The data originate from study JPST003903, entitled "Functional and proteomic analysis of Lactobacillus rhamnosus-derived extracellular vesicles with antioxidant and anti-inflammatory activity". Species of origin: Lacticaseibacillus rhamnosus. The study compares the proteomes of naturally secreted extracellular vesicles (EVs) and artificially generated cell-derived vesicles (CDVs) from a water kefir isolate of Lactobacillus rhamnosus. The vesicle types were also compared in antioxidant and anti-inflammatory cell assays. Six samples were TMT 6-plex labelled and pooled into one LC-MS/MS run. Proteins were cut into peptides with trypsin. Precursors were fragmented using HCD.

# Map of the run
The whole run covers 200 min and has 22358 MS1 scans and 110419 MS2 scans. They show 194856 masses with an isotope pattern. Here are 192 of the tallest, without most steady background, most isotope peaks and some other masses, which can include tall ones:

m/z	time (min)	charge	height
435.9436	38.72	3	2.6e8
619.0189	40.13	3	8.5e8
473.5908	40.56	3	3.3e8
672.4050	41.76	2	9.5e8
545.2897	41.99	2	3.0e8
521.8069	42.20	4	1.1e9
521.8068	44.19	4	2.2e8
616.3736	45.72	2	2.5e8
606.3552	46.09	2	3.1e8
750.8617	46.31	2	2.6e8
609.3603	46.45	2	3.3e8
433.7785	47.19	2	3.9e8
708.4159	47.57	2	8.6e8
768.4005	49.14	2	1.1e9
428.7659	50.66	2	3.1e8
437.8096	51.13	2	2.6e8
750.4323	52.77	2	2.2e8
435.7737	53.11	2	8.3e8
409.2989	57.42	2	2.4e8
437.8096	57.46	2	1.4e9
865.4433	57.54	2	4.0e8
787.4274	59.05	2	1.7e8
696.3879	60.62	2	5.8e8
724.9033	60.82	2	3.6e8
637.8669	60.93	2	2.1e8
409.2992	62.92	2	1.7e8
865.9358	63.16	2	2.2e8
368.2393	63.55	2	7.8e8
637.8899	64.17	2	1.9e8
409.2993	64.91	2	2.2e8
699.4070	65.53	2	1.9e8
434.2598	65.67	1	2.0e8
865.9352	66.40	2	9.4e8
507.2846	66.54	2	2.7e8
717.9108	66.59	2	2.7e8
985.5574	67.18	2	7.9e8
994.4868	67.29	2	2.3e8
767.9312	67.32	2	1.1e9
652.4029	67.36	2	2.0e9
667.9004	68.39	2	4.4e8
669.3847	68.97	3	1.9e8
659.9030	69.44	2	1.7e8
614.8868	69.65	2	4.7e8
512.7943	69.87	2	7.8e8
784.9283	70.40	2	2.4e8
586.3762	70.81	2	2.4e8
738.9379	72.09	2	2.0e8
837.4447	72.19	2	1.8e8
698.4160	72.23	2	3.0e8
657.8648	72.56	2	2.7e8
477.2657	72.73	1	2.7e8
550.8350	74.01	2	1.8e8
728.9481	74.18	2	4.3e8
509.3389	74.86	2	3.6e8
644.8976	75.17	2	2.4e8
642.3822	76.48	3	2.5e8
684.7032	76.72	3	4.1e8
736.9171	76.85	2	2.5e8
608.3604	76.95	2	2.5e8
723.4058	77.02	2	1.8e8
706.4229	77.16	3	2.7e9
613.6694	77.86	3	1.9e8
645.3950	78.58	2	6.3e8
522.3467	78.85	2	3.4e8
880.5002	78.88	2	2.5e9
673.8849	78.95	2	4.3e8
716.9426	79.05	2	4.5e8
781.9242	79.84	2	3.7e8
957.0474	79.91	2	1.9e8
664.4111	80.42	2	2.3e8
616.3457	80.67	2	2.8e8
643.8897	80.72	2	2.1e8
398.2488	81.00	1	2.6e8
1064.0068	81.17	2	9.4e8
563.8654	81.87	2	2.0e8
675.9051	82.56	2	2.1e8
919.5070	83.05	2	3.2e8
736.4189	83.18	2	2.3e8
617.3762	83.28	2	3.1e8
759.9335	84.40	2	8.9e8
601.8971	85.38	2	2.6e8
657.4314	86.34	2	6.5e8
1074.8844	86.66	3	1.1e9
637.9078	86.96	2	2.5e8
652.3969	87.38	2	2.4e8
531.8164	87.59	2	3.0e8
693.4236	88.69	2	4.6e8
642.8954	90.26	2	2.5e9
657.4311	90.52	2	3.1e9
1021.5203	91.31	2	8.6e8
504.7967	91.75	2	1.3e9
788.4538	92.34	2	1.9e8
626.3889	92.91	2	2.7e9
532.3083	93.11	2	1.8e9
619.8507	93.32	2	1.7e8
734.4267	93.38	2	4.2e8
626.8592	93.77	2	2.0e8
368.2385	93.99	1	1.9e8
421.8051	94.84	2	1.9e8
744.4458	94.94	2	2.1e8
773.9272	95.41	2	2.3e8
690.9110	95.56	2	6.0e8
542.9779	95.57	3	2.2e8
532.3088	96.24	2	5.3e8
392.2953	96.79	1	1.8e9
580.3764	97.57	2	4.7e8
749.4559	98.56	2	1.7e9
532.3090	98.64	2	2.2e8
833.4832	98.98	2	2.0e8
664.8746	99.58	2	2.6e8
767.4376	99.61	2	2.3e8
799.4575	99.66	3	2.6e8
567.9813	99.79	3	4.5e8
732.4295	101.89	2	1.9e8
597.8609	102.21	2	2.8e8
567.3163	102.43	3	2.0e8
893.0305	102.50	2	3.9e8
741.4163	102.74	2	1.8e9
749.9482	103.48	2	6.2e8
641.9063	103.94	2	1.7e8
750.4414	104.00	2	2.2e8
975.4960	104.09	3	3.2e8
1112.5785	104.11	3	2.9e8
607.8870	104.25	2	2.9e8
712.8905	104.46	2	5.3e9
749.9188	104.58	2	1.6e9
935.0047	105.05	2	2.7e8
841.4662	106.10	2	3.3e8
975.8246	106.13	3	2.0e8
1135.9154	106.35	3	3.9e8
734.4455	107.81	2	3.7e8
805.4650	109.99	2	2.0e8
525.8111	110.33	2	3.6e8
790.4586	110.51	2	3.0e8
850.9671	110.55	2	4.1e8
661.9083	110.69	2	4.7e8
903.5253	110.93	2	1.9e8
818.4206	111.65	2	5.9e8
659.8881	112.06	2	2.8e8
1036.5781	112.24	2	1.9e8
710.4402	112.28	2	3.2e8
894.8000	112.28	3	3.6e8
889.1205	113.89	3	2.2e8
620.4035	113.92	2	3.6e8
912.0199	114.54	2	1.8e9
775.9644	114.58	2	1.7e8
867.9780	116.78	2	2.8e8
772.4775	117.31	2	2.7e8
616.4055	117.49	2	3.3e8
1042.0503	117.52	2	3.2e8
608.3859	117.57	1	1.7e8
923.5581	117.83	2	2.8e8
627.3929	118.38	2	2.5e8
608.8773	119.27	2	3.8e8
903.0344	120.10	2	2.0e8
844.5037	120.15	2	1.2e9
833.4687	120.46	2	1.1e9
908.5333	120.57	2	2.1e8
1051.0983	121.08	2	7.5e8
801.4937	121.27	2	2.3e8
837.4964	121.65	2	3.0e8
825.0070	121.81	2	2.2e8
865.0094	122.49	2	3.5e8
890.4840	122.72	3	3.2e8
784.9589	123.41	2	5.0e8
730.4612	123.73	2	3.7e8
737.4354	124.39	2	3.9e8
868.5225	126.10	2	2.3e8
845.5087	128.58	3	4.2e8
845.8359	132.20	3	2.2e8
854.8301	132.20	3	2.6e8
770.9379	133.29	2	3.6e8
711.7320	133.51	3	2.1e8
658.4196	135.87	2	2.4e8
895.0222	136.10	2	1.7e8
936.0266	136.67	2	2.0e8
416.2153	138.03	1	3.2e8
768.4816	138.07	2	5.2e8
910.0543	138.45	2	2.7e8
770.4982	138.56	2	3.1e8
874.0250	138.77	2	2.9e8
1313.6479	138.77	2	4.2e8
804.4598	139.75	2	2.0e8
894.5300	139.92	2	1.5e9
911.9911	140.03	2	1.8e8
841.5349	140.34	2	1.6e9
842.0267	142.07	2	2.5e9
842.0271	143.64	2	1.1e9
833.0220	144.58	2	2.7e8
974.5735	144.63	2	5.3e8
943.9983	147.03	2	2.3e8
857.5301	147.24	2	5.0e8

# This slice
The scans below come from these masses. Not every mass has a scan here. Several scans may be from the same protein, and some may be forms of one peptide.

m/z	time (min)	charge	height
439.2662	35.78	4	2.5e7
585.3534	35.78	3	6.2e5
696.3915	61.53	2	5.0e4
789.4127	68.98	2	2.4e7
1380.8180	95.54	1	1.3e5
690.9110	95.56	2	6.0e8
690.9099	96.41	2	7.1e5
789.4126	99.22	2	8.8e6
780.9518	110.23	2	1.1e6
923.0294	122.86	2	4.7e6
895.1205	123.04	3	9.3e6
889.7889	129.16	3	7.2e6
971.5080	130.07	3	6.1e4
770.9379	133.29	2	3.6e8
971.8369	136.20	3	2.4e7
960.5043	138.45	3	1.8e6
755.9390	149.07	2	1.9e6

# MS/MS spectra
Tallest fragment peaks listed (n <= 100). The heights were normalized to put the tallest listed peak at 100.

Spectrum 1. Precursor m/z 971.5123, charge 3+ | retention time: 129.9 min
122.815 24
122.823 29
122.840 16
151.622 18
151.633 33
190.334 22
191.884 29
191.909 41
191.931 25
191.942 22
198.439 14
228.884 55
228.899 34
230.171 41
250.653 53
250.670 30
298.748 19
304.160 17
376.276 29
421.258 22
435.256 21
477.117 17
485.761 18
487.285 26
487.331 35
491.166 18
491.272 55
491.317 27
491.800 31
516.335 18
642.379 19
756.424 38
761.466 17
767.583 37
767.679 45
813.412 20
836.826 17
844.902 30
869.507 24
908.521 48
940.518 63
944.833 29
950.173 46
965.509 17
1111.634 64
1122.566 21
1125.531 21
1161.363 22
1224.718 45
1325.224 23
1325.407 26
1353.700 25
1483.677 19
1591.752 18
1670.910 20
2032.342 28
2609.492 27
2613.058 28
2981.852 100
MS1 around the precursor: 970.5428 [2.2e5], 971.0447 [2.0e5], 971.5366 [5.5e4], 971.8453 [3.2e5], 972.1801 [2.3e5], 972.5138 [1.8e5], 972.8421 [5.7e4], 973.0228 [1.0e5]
ID: [TMT6plex]-NGIQNILEIPLTDHEEESM[Oxidation]QK[TMT6plex]
How sure: very likely
Assigned peaks: cleaved tag (230.17), y1 (376.28), b4 (642.38), b5 (756.42), y12++ (844.90), b6 (869.51), p-CH4SO+++ (950.17), p-H2O+++ (965.51), b8 (1111.63), b18-H2O++ (1122.57), y7 (1125.53), b9 (1224.72), y11 (1591.75)

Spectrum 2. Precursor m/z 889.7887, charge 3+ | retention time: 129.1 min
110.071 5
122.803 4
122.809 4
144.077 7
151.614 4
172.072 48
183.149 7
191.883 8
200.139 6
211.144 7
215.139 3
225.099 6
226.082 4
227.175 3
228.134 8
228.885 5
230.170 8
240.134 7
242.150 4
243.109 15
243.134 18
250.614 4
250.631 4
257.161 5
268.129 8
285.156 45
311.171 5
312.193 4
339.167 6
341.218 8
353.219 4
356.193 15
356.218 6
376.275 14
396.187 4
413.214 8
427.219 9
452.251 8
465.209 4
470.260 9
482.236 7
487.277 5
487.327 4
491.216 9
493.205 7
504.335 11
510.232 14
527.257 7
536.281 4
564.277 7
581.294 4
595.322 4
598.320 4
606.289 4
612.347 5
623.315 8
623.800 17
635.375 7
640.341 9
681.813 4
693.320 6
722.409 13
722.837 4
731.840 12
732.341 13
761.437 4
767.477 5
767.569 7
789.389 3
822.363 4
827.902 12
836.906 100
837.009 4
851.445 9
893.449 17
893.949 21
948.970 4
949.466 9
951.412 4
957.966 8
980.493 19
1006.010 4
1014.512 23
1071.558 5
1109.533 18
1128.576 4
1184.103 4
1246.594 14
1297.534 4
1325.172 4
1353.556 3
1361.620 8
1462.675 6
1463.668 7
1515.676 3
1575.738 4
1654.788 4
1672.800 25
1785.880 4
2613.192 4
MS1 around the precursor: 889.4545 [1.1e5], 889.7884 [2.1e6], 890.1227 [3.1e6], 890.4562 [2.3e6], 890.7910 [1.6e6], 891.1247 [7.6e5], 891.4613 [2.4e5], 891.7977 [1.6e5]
ID: NGIQNILEIPLTDHEEESMQK[TMT6plex]
How sure: near certain
Assigned peaks: imm(H) (110.07), a2 (144.08), b2 (172.07), int IP-CO (183.15), int NI-CO (200.14), int IP (211.14), int LT (215.14), int IL (227.18), int NI (228.13), cleaved tag (230.17), int IQ (242.15), int QN (243.11), int LE (243.13), a3 (257.16), b3-NH3 (268.13), b3 (285.16), int PLT (312.19), int NIL (341.22), int IQN (356.19), int ILE (356.22), y1 (376.28), b4-NH3 (396.19), b4 (413.21), int PLTD (427.22), int NILE (470.26), y6-NH3++ (482.24), y2 (504.34), b5-NH3 (510.23), b5 (527.26), int PLTDH (564.28), a6 (612.35), b6-NH3 (623.32), y8++ (623.80), y3 (635.38), b6 (640.34), int PLTDHE (693.32), y4 (722.41), y10-H2O++ (722.84), y10++ (731.84), y10++ isotope (732.34), y12-H2O++ (827.90), y12++ (836.91), y5 (851.45), y13++ (893.45), y13++ isotope (893.95), y14-H2O++ (948.97), y14-H2O++ isotope (949.47), y14++ (957.97), y6 (980.49), y15++ (1014.51), y7 (1109.53), y8 (1246.59), y9 (1361.62), y10 (1462.68), y10 isotope (1463.67), y12-H2O (1654.79), y12 (1672.80), y13 (1785.88)

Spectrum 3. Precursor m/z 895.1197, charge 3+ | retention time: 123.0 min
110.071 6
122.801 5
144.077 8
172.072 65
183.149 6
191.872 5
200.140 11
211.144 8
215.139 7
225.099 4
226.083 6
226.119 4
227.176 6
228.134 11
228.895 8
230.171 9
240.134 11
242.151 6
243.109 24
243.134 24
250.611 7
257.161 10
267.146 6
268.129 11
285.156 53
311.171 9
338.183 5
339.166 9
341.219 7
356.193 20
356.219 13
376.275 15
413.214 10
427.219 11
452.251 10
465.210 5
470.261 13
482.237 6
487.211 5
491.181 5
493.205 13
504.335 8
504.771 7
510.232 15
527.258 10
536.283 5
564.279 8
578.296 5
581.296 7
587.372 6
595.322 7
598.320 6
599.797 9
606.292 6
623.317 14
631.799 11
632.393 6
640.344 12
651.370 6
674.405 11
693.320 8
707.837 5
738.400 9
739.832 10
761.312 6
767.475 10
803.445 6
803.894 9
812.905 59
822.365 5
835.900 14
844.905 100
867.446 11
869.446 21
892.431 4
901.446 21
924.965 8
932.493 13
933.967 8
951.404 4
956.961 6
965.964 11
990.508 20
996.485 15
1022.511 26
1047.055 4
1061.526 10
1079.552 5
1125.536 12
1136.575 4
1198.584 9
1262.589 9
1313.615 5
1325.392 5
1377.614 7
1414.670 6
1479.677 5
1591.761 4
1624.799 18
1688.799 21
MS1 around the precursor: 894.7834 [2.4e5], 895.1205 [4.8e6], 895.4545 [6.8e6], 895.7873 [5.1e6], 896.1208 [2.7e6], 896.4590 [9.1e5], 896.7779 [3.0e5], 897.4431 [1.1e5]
Compared with scan 1, the neutral mass is about 229.18 Da lighter. The peaks in common include that scan's y1, y7, y11 and y12++. Moved by the same mass: scan 1's b5 to 527.26, b6 to 640.34.
ID: NGIQNILEIPLTDHEEESM[Oxidation]QK[TMT6plex]
How sure: near certain
Assigned peaks: imm(H) (110.07), a2 (144.08), b2 (172.07), int IP-CO (183.15), int NI-CO (200.14), int IP (211.14), int LT (215.14), int IL (227.18), int NI (228.13), cleaved tag (230.17), int IQ (242.15), int QN (243.11), int LE (243.13), a3 (257.16), b3-H2O (267.15), b3-NH3 (268.13), b3 (285.16), int NIL (341.22), int IQN (356.19), int ILE (356.22), y1 (376.28), b4 (413.21), int PLTD (427.22), int NILE (470.26), y2 (504.34), b5-NH3 (510.23), b5 (527.26), int PLTDH (564.28), y3-CH4SO (587.37), y8-CH4SO++ (599.80), b6-NH3 (623.32), y8++ (631.80), b6 (640.34), y3 (651.37), y4-CH4SO (674.41), int PLTDHE (693.32), y10-CH4SO++ (707.84), y4 (738.40), y10++ (739.83), y5-CH4SO (803.45), y12-CH4SO++ (812.91), y12-H2O++ (835.90), y12++ (844.91), y5 (867.45), y13-CH4SO++ (869.45), y13-H2O++ (892.43), y13++ (901.45), y6-CH4SO (932.49), y14-CH4SO++ (933.97), y14-H2O++ (956.96), y14++ (965.96), y15-CH4SO++ (990.51), y6 (996.49), y15++ (1022.51), y7-CH4SO (1061.53), y7 (1125.54), y8-CH4SO (1198.58), y8 (1262.59), y9-CH4SO (1313.62), y9 (1377.61), y10-CH4SO (1414.67), y11 (1591.76), y12-CH4SO (1624.80), y12 (1688.80)

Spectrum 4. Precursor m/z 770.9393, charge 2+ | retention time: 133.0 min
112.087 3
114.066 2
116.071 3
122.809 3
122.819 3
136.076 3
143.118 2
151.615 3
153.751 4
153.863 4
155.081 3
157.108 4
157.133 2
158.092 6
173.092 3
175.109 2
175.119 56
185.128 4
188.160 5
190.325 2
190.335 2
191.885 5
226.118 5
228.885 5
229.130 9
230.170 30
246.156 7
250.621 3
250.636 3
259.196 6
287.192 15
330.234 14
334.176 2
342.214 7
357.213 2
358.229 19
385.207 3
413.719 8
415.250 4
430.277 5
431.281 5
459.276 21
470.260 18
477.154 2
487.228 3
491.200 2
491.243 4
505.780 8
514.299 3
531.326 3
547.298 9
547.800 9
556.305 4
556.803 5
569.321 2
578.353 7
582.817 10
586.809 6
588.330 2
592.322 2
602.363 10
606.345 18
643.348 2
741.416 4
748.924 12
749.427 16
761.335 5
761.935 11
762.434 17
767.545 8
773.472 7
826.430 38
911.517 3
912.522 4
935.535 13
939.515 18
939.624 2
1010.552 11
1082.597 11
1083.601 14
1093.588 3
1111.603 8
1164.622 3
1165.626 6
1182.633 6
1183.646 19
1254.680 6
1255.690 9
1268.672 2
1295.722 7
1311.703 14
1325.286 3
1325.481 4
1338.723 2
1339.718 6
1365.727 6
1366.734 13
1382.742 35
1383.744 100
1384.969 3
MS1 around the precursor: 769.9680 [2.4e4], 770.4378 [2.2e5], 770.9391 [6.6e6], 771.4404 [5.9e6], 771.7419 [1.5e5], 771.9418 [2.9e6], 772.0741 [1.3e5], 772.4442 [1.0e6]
ID: [TMT6plex]-GATFYGIATALAR
How sure: near certain
Assigned peaks: imm(R-NH3) (112.09), imm(Y) (136.08), int AT-H2O (155.08), y1-H2O (157.11), int IA-CO (157.13), y1-NH3 (158.09), int AT (173.09), y1 (175.12), int IA (185.13), y2-NH3 (229.13), cleaved tag (230.17), y2 (246.16), a1 (259.20), b1 (287.19), a2 (330.23), int YGI (334.18), y3-NH3 (342.21), int IATA (357.21), b2 (358.23), y4 (430.28), a3 (431.28), b3 (459.28), y5-NH3 (514.30), y5 (531.33), a4 (578.35), b4-H2O (588.33), y11++ (592.32), y6 (602.36), b4 (606.35), p-H2O++ (761.94), p-H2O++ isotope (762.43), b6 (826.43), a7 (911.52), y9 (935.54), b7 (939.52), b8 (1010.55), y10 (1082.60), a9 (1083.60), b9-H2O (1093.59), b9 (1111.60), b10-H2O (1164.62), y11-H2O (1165.63), b10 (1182.63), y11 (1183.65), y12 (1254.68), y12 isotope (1255.69), b11 (1295.72)

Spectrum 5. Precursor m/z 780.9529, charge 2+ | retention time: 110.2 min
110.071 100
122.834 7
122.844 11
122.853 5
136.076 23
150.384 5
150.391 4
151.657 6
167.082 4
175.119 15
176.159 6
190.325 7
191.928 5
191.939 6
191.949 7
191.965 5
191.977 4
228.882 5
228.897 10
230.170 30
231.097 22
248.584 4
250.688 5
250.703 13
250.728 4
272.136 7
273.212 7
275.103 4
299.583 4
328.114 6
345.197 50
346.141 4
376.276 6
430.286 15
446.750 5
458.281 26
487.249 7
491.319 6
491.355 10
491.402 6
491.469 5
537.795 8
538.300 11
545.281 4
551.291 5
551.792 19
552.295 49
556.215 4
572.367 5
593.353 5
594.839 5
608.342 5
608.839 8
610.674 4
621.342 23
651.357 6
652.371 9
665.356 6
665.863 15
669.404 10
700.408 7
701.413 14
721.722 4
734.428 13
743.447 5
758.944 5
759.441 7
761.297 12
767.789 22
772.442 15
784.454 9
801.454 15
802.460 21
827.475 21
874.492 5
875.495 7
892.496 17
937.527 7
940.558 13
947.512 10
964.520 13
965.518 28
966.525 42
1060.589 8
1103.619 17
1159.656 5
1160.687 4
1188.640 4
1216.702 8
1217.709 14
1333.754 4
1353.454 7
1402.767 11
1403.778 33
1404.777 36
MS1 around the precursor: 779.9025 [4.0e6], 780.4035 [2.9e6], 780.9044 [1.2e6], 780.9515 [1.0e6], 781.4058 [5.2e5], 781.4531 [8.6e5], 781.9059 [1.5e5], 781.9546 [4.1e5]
ID: [TMT6plex]-DIYIGTPAVINR
How sure: near certain
Assigned peaks: imm(Y) (136.08), y1 (175.12), cleaved tag (230.17), y2-NH3 (272.14), b1 (345.20), a2 (430.29), b2 (458.28), a3 (593.35), b3 (621.34), y6 (669.40), b4 (734.43), p-NH3++ (772.44), y8 (827.48), b6-H2O (874.49), b6 (892.50), y9 (940.56), b8 (1060.59), y10 (1103.62), b9 (1159.66), y11 (1216.70)

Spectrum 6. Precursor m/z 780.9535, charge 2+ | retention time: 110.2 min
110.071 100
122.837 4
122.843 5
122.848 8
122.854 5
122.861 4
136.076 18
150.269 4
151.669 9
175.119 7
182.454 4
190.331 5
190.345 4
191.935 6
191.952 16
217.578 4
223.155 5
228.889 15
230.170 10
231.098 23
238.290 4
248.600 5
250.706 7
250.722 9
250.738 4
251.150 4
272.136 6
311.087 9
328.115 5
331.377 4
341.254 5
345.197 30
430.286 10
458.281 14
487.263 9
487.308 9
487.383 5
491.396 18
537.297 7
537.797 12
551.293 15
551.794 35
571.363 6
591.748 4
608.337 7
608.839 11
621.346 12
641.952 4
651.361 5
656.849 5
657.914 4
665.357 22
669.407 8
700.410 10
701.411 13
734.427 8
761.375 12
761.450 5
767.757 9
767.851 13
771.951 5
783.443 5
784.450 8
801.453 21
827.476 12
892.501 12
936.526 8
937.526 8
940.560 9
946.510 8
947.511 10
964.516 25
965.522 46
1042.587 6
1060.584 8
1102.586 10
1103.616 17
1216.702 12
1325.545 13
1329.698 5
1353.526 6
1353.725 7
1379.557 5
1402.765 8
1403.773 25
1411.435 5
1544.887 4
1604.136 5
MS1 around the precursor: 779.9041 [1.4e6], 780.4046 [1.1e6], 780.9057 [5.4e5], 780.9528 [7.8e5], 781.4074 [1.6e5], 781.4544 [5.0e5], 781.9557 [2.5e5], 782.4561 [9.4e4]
The same precursor as scan 5 and at about the same time. Recurring here: that scan's b6, b8, y1, y6, y8, y9, y10 and y11.
ID: [TMT6plex]-DIYIGTPAVINR
How sure: near certain
Assigned peaks: imm(Y) (136.08), y1 (175.12), cleaved tag (230.17), y2-NH3 (272.14), b1 (345.20), a2 (430.29), b2 (458.28), b3 (621.35), y6 (669.41), b4 (734.43), p-H2O++ (771.95), y8 (827.48), b6 (892.50), y9 (940.56), b8-H2O (1042.59), b8 (1060.58), y10 (1103.62), y11 (1216.70)

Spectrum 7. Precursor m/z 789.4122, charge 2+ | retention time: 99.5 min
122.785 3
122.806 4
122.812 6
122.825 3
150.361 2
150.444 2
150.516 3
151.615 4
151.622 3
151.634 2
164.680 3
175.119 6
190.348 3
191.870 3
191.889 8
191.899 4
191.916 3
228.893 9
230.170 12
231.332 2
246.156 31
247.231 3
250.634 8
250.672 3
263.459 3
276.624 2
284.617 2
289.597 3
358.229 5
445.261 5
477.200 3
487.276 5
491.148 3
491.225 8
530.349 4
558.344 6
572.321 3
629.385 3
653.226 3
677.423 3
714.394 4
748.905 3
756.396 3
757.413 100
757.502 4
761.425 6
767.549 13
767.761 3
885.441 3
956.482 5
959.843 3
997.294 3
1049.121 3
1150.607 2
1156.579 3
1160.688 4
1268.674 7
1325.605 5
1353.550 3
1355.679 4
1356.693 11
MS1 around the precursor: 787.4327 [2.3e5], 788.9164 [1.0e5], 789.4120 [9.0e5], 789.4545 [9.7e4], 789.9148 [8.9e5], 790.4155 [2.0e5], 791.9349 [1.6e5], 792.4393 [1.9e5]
ID: [TMT6plex]-QSIAEM[Oxidation]VNVDAR
How sure: likely
Assigned peaks: y1 (175.12), cleaved tag (230.17), y2 (246.16), b1 (358.23), b2 (445.26), a3 (530.35), b3 (558.34), b4 (629.39), y7-CH4SO (756.40), p-CH4SO++ (757.41), y8-CH4SO (885.44), y9-CH4SO (956.48), b10-CH4SO (1268.67)

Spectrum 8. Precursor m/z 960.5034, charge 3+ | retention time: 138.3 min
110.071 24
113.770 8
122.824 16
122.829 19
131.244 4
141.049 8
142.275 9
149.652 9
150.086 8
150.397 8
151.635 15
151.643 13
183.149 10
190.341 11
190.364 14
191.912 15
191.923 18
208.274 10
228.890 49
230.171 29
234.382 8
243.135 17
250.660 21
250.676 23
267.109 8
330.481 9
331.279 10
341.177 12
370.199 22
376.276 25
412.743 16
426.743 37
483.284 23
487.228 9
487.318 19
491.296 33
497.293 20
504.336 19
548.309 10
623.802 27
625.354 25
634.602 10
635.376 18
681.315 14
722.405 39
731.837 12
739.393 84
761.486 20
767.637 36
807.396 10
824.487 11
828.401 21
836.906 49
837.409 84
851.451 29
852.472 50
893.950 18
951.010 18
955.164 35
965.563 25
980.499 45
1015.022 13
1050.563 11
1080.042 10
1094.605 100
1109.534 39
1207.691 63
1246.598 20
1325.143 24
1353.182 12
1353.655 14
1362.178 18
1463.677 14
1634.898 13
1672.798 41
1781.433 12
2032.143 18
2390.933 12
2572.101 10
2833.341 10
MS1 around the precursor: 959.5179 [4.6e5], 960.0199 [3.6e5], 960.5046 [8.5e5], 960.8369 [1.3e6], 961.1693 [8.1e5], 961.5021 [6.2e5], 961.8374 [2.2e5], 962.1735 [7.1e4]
Relative to scan 2, this peptide measures about 212.14 Da heavier. Recurring here: scan 2's y5, y6, y7, y8, y8++, y10++, y12 and y12++. Moved by the same mass: that scan's b3 to 497.29, b4 to 625.35, b5 to 739.39, b6 to 852.47.
ID: [TMT6plex]-N[Ammonia-loss]GIQNILEIPLTDHEEESMQK[TMT6plex]
How sure: likely
Assigned peaks: imm(H) (110.07), cleaved tag (230.17), int LE (243.14), int HE (267.11), y1 (376.28), b3 (497.29), y2 (504.34), y8++ (623.80), b4 (625.35), y3 (635.38), y9++ (681.32), y4 (722.41), y10++ (731.84), b5 (739.39), a6 (824.49), y12-NH3++ (828.40), y12++ (836.91), y12++ isotope (837.41), y5 (851.45), b6 (852.47), b7 (965.56), y6 (980.50), b16++ (1015.02), b8 (1094.61), y7 (1109.53), b9 (1207.69), y8 (1246.60), y12 (1672.80)

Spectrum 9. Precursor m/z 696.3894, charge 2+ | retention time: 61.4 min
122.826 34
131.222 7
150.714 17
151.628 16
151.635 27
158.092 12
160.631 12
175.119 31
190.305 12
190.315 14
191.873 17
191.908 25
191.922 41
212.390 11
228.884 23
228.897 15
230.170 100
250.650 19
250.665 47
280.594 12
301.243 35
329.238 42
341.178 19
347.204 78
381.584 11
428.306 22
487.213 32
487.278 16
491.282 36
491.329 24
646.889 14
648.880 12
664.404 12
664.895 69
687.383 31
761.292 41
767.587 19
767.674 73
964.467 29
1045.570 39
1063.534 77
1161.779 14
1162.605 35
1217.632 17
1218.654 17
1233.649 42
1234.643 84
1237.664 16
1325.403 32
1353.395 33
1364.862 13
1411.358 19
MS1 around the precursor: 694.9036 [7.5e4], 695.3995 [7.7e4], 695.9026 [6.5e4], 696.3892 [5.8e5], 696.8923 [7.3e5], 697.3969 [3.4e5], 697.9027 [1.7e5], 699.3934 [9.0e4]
ID: [TMT6plex]-VVGSGTSLDTAR
How sure: very likely
Assigned peaks: y1-NH3 (158.09), y1 (175.12), cleaved tag (230.17), a1 (301.24), b1 (329.24), y3 (347.20), b2 (428.31), p-H2O++ (687.38), y10 (964.47), b9 (1045.57), y11 (1063.53)

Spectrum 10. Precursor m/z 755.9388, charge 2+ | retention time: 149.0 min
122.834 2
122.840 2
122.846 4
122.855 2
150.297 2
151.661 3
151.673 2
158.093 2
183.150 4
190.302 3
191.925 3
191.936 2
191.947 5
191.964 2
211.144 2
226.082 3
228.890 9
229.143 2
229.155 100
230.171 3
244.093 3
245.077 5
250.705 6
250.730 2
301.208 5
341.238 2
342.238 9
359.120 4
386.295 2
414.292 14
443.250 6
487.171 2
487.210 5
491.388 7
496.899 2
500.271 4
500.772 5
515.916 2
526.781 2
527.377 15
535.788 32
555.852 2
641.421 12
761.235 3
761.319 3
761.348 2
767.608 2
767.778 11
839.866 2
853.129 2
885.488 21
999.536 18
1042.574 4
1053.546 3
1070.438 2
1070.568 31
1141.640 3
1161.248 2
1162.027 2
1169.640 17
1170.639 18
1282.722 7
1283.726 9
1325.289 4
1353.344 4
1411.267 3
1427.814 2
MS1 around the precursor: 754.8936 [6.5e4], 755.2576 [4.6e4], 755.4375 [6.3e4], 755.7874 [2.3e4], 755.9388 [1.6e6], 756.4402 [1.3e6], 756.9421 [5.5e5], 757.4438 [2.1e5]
ID: [TMT6plex]-AILNDENAVLPL
How sure: near certain
Assigned peaks: y2-H2O (211.14), int EN-H2O (226.08), y2 (229.16), cleaved tag (230.17), int EN (244.09), int DE (245.08), b1 (301.21), y3 (342.24), int NDE (359.12), a2 (386.30), b2 (414.29), b3 (527.38), b4 (641.42), b6 (885.49), b7 (999.54), a8 (1042.57), b8-NH3 (1053.55), b8 (1070.57), a9 (1141.64), b9 (1169.64), b9 isotope (1170.64), b10 (1282.72), b10 isotope (1283.73)

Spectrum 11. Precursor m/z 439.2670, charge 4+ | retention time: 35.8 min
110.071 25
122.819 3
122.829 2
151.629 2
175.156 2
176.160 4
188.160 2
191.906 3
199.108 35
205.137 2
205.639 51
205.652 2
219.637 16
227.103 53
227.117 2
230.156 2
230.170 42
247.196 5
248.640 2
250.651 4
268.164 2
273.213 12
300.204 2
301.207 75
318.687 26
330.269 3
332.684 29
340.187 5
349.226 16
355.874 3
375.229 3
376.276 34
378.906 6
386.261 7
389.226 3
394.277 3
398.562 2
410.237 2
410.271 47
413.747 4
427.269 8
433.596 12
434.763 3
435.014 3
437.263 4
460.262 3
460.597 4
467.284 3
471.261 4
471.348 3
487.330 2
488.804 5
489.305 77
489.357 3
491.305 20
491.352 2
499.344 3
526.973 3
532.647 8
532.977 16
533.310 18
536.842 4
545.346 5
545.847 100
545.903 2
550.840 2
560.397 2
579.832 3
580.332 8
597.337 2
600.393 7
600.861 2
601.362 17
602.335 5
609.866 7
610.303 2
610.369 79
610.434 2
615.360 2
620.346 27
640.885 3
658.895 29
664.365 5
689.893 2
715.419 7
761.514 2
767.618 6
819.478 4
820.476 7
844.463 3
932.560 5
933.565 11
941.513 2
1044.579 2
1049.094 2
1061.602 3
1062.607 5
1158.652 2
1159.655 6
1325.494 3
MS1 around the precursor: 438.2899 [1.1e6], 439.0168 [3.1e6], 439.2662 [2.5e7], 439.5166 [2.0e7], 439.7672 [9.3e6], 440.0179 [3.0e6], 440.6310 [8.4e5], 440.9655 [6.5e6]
ID: [TMT6plex]-AHPEIK[TMT6plex]EDK[TMT6plex]
How sure: near certain
Assigned peaks: imm(H) (110.07), int PE-CO (199.11), b2++ (219.64), int PE (227.10), cleaved tag (230.17), b3++ (268.16), a1 (273.21), b1 (301.21), b4++ (332.68), int PEI (340.19), y1 (376.28), b6+++ (378.91), b5++ (389.23), a2 (410.27), p-H2O++++ (434.76), p-NH3++++ (435.01), b8+++ (460.26), b8+++ isotope (460.60), int IK[TMT6plex] (471.35), y4++ (489.31), y2 (491.31), y5-H2O++ (536.84), y5++ (545.85), int EIK[TMT6plex] (600.39), y6-H2O++ (601.36), y3-H2O (602.34), y6++ (610.37), y3 (620.35), y7++ (658.90), b4 (664.37), b8++ (689.89), int IK[TMT6plex]ED (715.42), int PEIK[TMT6plex]ED (941.51)

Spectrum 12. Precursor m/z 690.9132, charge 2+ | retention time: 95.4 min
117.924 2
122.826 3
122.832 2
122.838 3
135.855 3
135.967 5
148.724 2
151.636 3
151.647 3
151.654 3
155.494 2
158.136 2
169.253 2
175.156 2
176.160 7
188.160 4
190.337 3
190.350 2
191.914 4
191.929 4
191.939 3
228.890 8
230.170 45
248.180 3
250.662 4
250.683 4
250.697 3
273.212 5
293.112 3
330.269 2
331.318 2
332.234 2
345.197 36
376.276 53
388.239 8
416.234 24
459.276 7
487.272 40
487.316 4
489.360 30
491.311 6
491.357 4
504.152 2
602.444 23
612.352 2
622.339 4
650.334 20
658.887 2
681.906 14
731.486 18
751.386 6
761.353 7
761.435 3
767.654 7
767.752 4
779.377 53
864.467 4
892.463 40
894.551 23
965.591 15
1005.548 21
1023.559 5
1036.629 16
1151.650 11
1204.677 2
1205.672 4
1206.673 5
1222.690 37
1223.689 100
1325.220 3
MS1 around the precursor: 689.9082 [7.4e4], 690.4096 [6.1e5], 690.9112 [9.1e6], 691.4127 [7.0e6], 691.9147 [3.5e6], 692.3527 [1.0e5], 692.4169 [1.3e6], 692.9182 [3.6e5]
ID: [TMT6plex]-DAAYEIIK[TMT6plex]
How sure: near certain
Assigned peaks: cleaved tag (230.17), int YE (293.11), b1 (345.20), y1 (376.28), a2 (388.24), b2 (416.23), a3 (459.28), b3 (487.27), y2 (489.36), y3 (602.44), a4 (622.34), b4 (650.33), p-H2O++ (681.91), y4 (731.49), a5 (751.39), b5 (779.38), a6 (864.47), b6 (892.46), y5 (894.55), y6 (965.59), b7 (1005.55), y7 (1036.63)

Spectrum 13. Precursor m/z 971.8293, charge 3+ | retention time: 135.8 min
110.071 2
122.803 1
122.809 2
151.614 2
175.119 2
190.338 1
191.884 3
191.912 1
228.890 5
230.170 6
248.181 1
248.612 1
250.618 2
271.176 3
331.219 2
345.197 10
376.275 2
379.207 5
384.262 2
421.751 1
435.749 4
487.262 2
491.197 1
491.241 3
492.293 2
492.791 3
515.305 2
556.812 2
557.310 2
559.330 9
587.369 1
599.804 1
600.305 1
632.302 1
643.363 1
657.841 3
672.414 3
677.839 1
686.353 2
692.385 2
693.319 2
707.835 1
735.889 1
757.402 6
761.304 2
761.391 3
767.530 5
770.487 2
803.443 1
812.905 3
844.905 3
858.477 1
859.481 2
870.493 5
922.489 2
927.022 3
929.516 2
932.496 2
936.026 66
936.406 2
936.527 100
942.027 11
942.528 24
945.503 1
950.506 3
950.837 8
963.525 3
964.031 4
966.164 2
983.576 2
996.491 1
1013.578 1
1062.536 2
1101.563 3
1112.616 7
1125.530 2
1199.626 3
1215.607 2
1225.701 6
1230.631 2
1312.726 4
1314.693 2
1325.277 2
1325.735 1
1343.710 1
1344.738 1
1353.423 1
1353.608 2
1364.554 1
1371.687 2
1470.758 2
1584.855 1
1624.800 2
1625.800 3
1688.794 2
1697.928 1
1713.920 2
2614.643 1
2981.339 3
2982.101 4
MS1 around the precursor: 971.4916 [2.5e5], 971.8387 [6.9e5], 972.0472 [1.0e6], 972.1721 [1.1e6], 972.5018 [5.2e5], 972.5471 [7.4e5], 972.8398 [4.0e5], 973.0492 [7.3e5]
Against scan 1, the neutral mass is about 0.95 Da heavier. Shared peaks include scan 1's y1, y7 and y12++.
ID: [TMT6plex]-N[Deamidated]GIQNILEIPLTDHEEESM[Oxidation]QK[TMT6plex]
How sure: very likely
Assigned peaks: imm(H) (110.07), cleaved tag (230.17), b1 (345.20), y1 (376.28), b3 (515.31), y3-CH4SO (587.37), b4 (643.36), b5 (757.40), y5-CH4SO (803.44), y12-CH4SO++ (812.91), y12++ (844.91), b6 (870.49), y6-CH4SO (932.50), b15-H2O++ (950.51), p-NH3+++ (966.16), b7 (983.58), y6 (996.49), b8 (1112.62), y7 (1125.53), b9 (1225.70), y12-CH4SO (1624.80), y12-CH4SO isotope (1625.80), y12 (1688.79)

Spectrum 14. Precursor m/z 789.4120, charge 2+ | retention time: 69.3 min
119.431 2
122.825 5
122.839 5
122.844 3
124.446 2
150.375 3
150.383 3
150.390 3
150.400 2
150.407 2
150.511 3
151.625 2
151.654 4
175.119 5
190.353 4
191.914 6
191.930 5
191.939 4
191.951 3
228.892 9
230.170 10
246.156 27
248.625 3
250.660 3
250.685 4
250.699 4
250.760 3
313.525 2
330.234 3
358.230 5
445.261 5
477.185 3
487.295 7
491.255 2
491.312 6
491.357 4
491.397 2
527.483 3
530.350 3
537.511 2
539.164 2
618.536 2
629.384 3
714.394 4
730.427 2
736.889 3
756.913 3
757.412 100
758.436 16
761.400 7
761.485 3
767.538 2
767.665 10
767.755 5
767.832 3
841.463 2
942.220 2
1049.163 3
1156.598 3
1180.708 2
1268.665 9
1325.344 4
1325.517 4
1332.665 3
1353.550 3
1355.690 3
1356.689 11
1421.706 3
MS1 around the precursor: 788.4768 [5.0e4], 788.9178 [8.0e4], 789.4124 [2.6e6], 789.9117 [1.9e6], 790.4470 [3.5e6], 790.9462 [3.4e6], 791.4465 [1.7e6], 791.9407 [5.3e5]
ID: [TMT6plex]-QSIAEM[Oxidation]VNVDAR
How sure: likely
Assigned peaks: y1 (175.12), cleaved tag (230.17), y2 (246.16), a1 (330.23), b1 (358.23), b2 (445.26), a3 (530.35), b4 (629.38), p-CH4SO++ (757.41), b6-CH4SO (841.46), y11-CH4SO (1156.60), b10-CH4SO (1268.67), b10 (1332.67)

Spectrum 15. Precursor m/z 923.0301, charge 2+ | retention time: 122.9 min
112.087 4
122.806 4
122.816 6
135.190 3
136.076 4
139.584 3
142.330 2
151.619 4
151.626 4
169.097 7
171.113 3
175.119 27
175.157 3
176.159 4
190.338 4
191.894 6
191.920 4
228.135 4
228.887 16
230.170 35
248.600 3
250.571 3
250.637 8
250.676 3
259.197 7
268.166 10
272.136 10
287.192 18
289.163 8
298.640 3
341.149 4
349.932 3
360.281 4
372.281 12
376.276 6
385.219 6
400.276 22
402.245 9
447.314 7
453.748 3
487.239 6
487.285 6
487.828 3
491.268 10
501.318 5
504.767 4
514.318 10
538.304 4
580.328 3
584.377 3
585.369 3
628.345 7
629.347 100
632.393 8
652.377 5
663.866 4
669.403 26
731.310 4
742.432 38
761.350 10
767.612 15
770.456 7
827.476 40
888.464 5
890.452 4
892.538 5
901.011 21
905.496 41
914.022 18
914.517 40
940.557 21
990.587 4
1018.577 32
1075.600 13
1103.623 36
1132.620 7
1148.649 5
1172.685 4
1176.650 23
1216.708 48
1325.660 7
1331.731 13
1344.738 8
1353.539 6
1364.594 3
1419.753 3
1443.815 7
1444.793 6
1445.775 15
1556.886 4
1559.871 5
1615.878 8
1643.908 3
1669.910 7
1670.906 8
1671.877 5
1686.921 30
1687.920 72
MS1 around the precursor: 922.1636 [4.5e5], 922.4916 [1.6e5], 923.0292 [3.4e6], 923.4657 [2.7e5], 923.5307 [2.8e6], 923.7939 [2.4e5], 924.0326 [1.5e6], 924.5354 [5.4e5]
Against scan 6, this peptide measures about 284.15 Da heavier. Shared peaks include scan 6's y1, y6, y8, y9, y10 and y11. Shifted by that mass: scan 6's b1 to 629.35 (b4 here), b2 to 742.43 (b5 here), b3 to 905.50 (b6 here), b4 to 1018.58 (b7 here), b6 to 1176.65 (b9 here).
ID: [TMT6plex]-GLNDIYIGTPAVINR
How sure: near certain
Assigned peaks: imm(R-NH3) (112.09), imm(Y) (136.08), int PA (169.10), int IG (171.11), y1 (175.12), int LN (228.14), cleaved tag (230.17), a1 (259.20), int PAV (268.17), y2-NH3 (272.14), b1 (287.19), y2 (289.16), a2 (372.28), y3-NH3 (385.22), b2 (400.28), y3 (402.25), y4 (501.32), b3 (514.32), b4 (629.35), y6-NH3 (652.38), y6 (669.40), b5 (742.43), y7 (770.46), y8 (827.48), b6-NH3 (888.46), b6 (905.50), p-H2O++ (914.02), p-NH3++ (914.52), y9 (940.56), a7 (990.59), b7 (1018.58), b8 (1075.60), y10 (1103.62), a9 (1148.65), b9 (1176.65), y11 (1216.71), y12 (1331.73), b11 (1344.74), b12 (1443.82), y13 (1445.78), b13 (1556.89)

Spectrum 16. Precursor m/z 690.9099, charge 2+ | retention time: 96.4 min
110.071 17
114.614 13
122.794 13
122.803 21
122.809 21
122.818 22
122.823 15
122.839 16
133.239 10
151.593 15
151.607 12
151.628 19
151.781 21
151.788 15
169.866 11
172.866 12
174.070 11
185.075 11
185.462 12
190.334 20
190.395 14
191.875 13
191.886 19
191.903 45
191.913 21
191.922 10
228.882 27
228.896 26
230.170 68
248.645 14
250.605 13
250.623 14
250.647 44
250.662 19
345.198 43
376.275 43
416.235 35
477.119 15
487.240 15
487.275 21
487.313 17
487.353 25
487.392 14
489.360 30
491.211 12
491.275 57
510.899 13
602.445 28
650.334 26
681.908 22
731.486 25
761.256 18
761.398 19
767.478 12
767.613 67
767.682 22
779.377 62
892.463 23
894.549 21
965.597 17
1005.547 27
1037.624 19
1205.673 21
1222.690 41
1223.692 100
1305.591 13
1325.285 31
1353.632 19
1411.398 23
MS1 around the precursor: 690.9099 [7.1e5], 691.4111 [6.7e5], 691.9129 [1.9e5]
The same precursor as scan 12. Shared peaks include scan 12's b6, b7, y1, y2, y3, y4, y5 and y6.
ID: [TMT6plex]-DAAYEIIK[TMT6plex]
How sure: near certain
Assigned peaks: cleaved tag (230.17), b1 (345.20), y1 (376.28), b2 (416.24), b3 (487.28), y2 (489.36), y3 (602.45), b4 (650.33), p-H2O++ (681.91), y4 (731.49), b5 (779.38), b6 (892.46), y5 (894.55), y6 (965.60), b7 (1005.55)

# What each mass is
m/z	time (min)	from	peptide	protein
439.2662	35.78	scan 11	[TMT6plex]-AHPEIK[TMT6plex]EDK[TMT6plex]	ldh
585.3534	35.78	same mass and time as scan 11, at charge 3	[TMT6plex]-AHPEIK[TMT6plex]EDK[TMT6plex]	ldh
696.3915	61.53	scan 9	[TMT6plex]-VVGSGTSLDTAR	ldh
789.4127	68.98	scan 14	[TMT6plex]-QSIAEM[Oxidation]VNVDAR (uncertain)	ldh, if the peptide is right
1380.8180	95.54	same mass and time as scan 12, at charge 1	[TMT6plex]-DAAYEIIK[TMT6plex]	ldh
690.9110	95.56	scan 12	[TMT6plex]-DAAYEIIK[TMT6plex]	ldh
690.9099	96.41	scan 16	[TMT6plex]-DAAYEIIK[TMT6plex]	ldh
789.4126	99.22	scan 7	[TMT6plex]-QSIAEM[Oxidation]VNVDAR (uncertain)	ldh, if the peptide is right
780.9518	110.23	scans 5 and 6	[TMT6plex]-DIYIGTPAVINR	ldh
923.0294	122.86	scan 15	[TMT6plex]-GLNDIYIGTPAVINR	ldh
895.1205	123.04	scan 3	NGIQNILEIPLTDHEEESM[Oxidation]QK[TMT6plex]	ldh
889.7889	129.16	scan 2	NGIQNILEIPLTDHEEESMQK[TMT6plex]	ldh
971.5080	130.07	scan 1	[TMT6plex]-NGIQNILEIPLTDHEEESM[Oxidation]QK[TMT6plex]	ldh
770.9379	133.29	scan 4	[TMT6plex]-GATFYGIATALAR	ldh
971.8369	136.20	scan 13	[TMT6plex]-N[Deamidated]GIQNILEIPLTDHEEESM[Oxidation]QK[TMT6plex]	ldh
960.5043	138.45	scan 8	[TMT6plex]-N[Ammonia-loss]GIQNILEIPLTDHEEESMQK[TMT6plex] (uncertain)	ldh, if the peptide is right
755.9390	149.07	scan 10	[TMT6plex]-AILNDENAVLPL	ldh

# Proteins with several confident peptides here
- Scans 1, 2, 3, 4, 5, 6, 9, 10, 11, 12, 13, 15 and 16: 8 peptides of L-lactate dehydrogenase (ldh, A0AAX0JZY7). These scans cover residues 155-166, 214-222, 232-239, 242-254, 258-269 and 278-313 of its 335 residues. Scans 7, 8 and 14 may belong here too.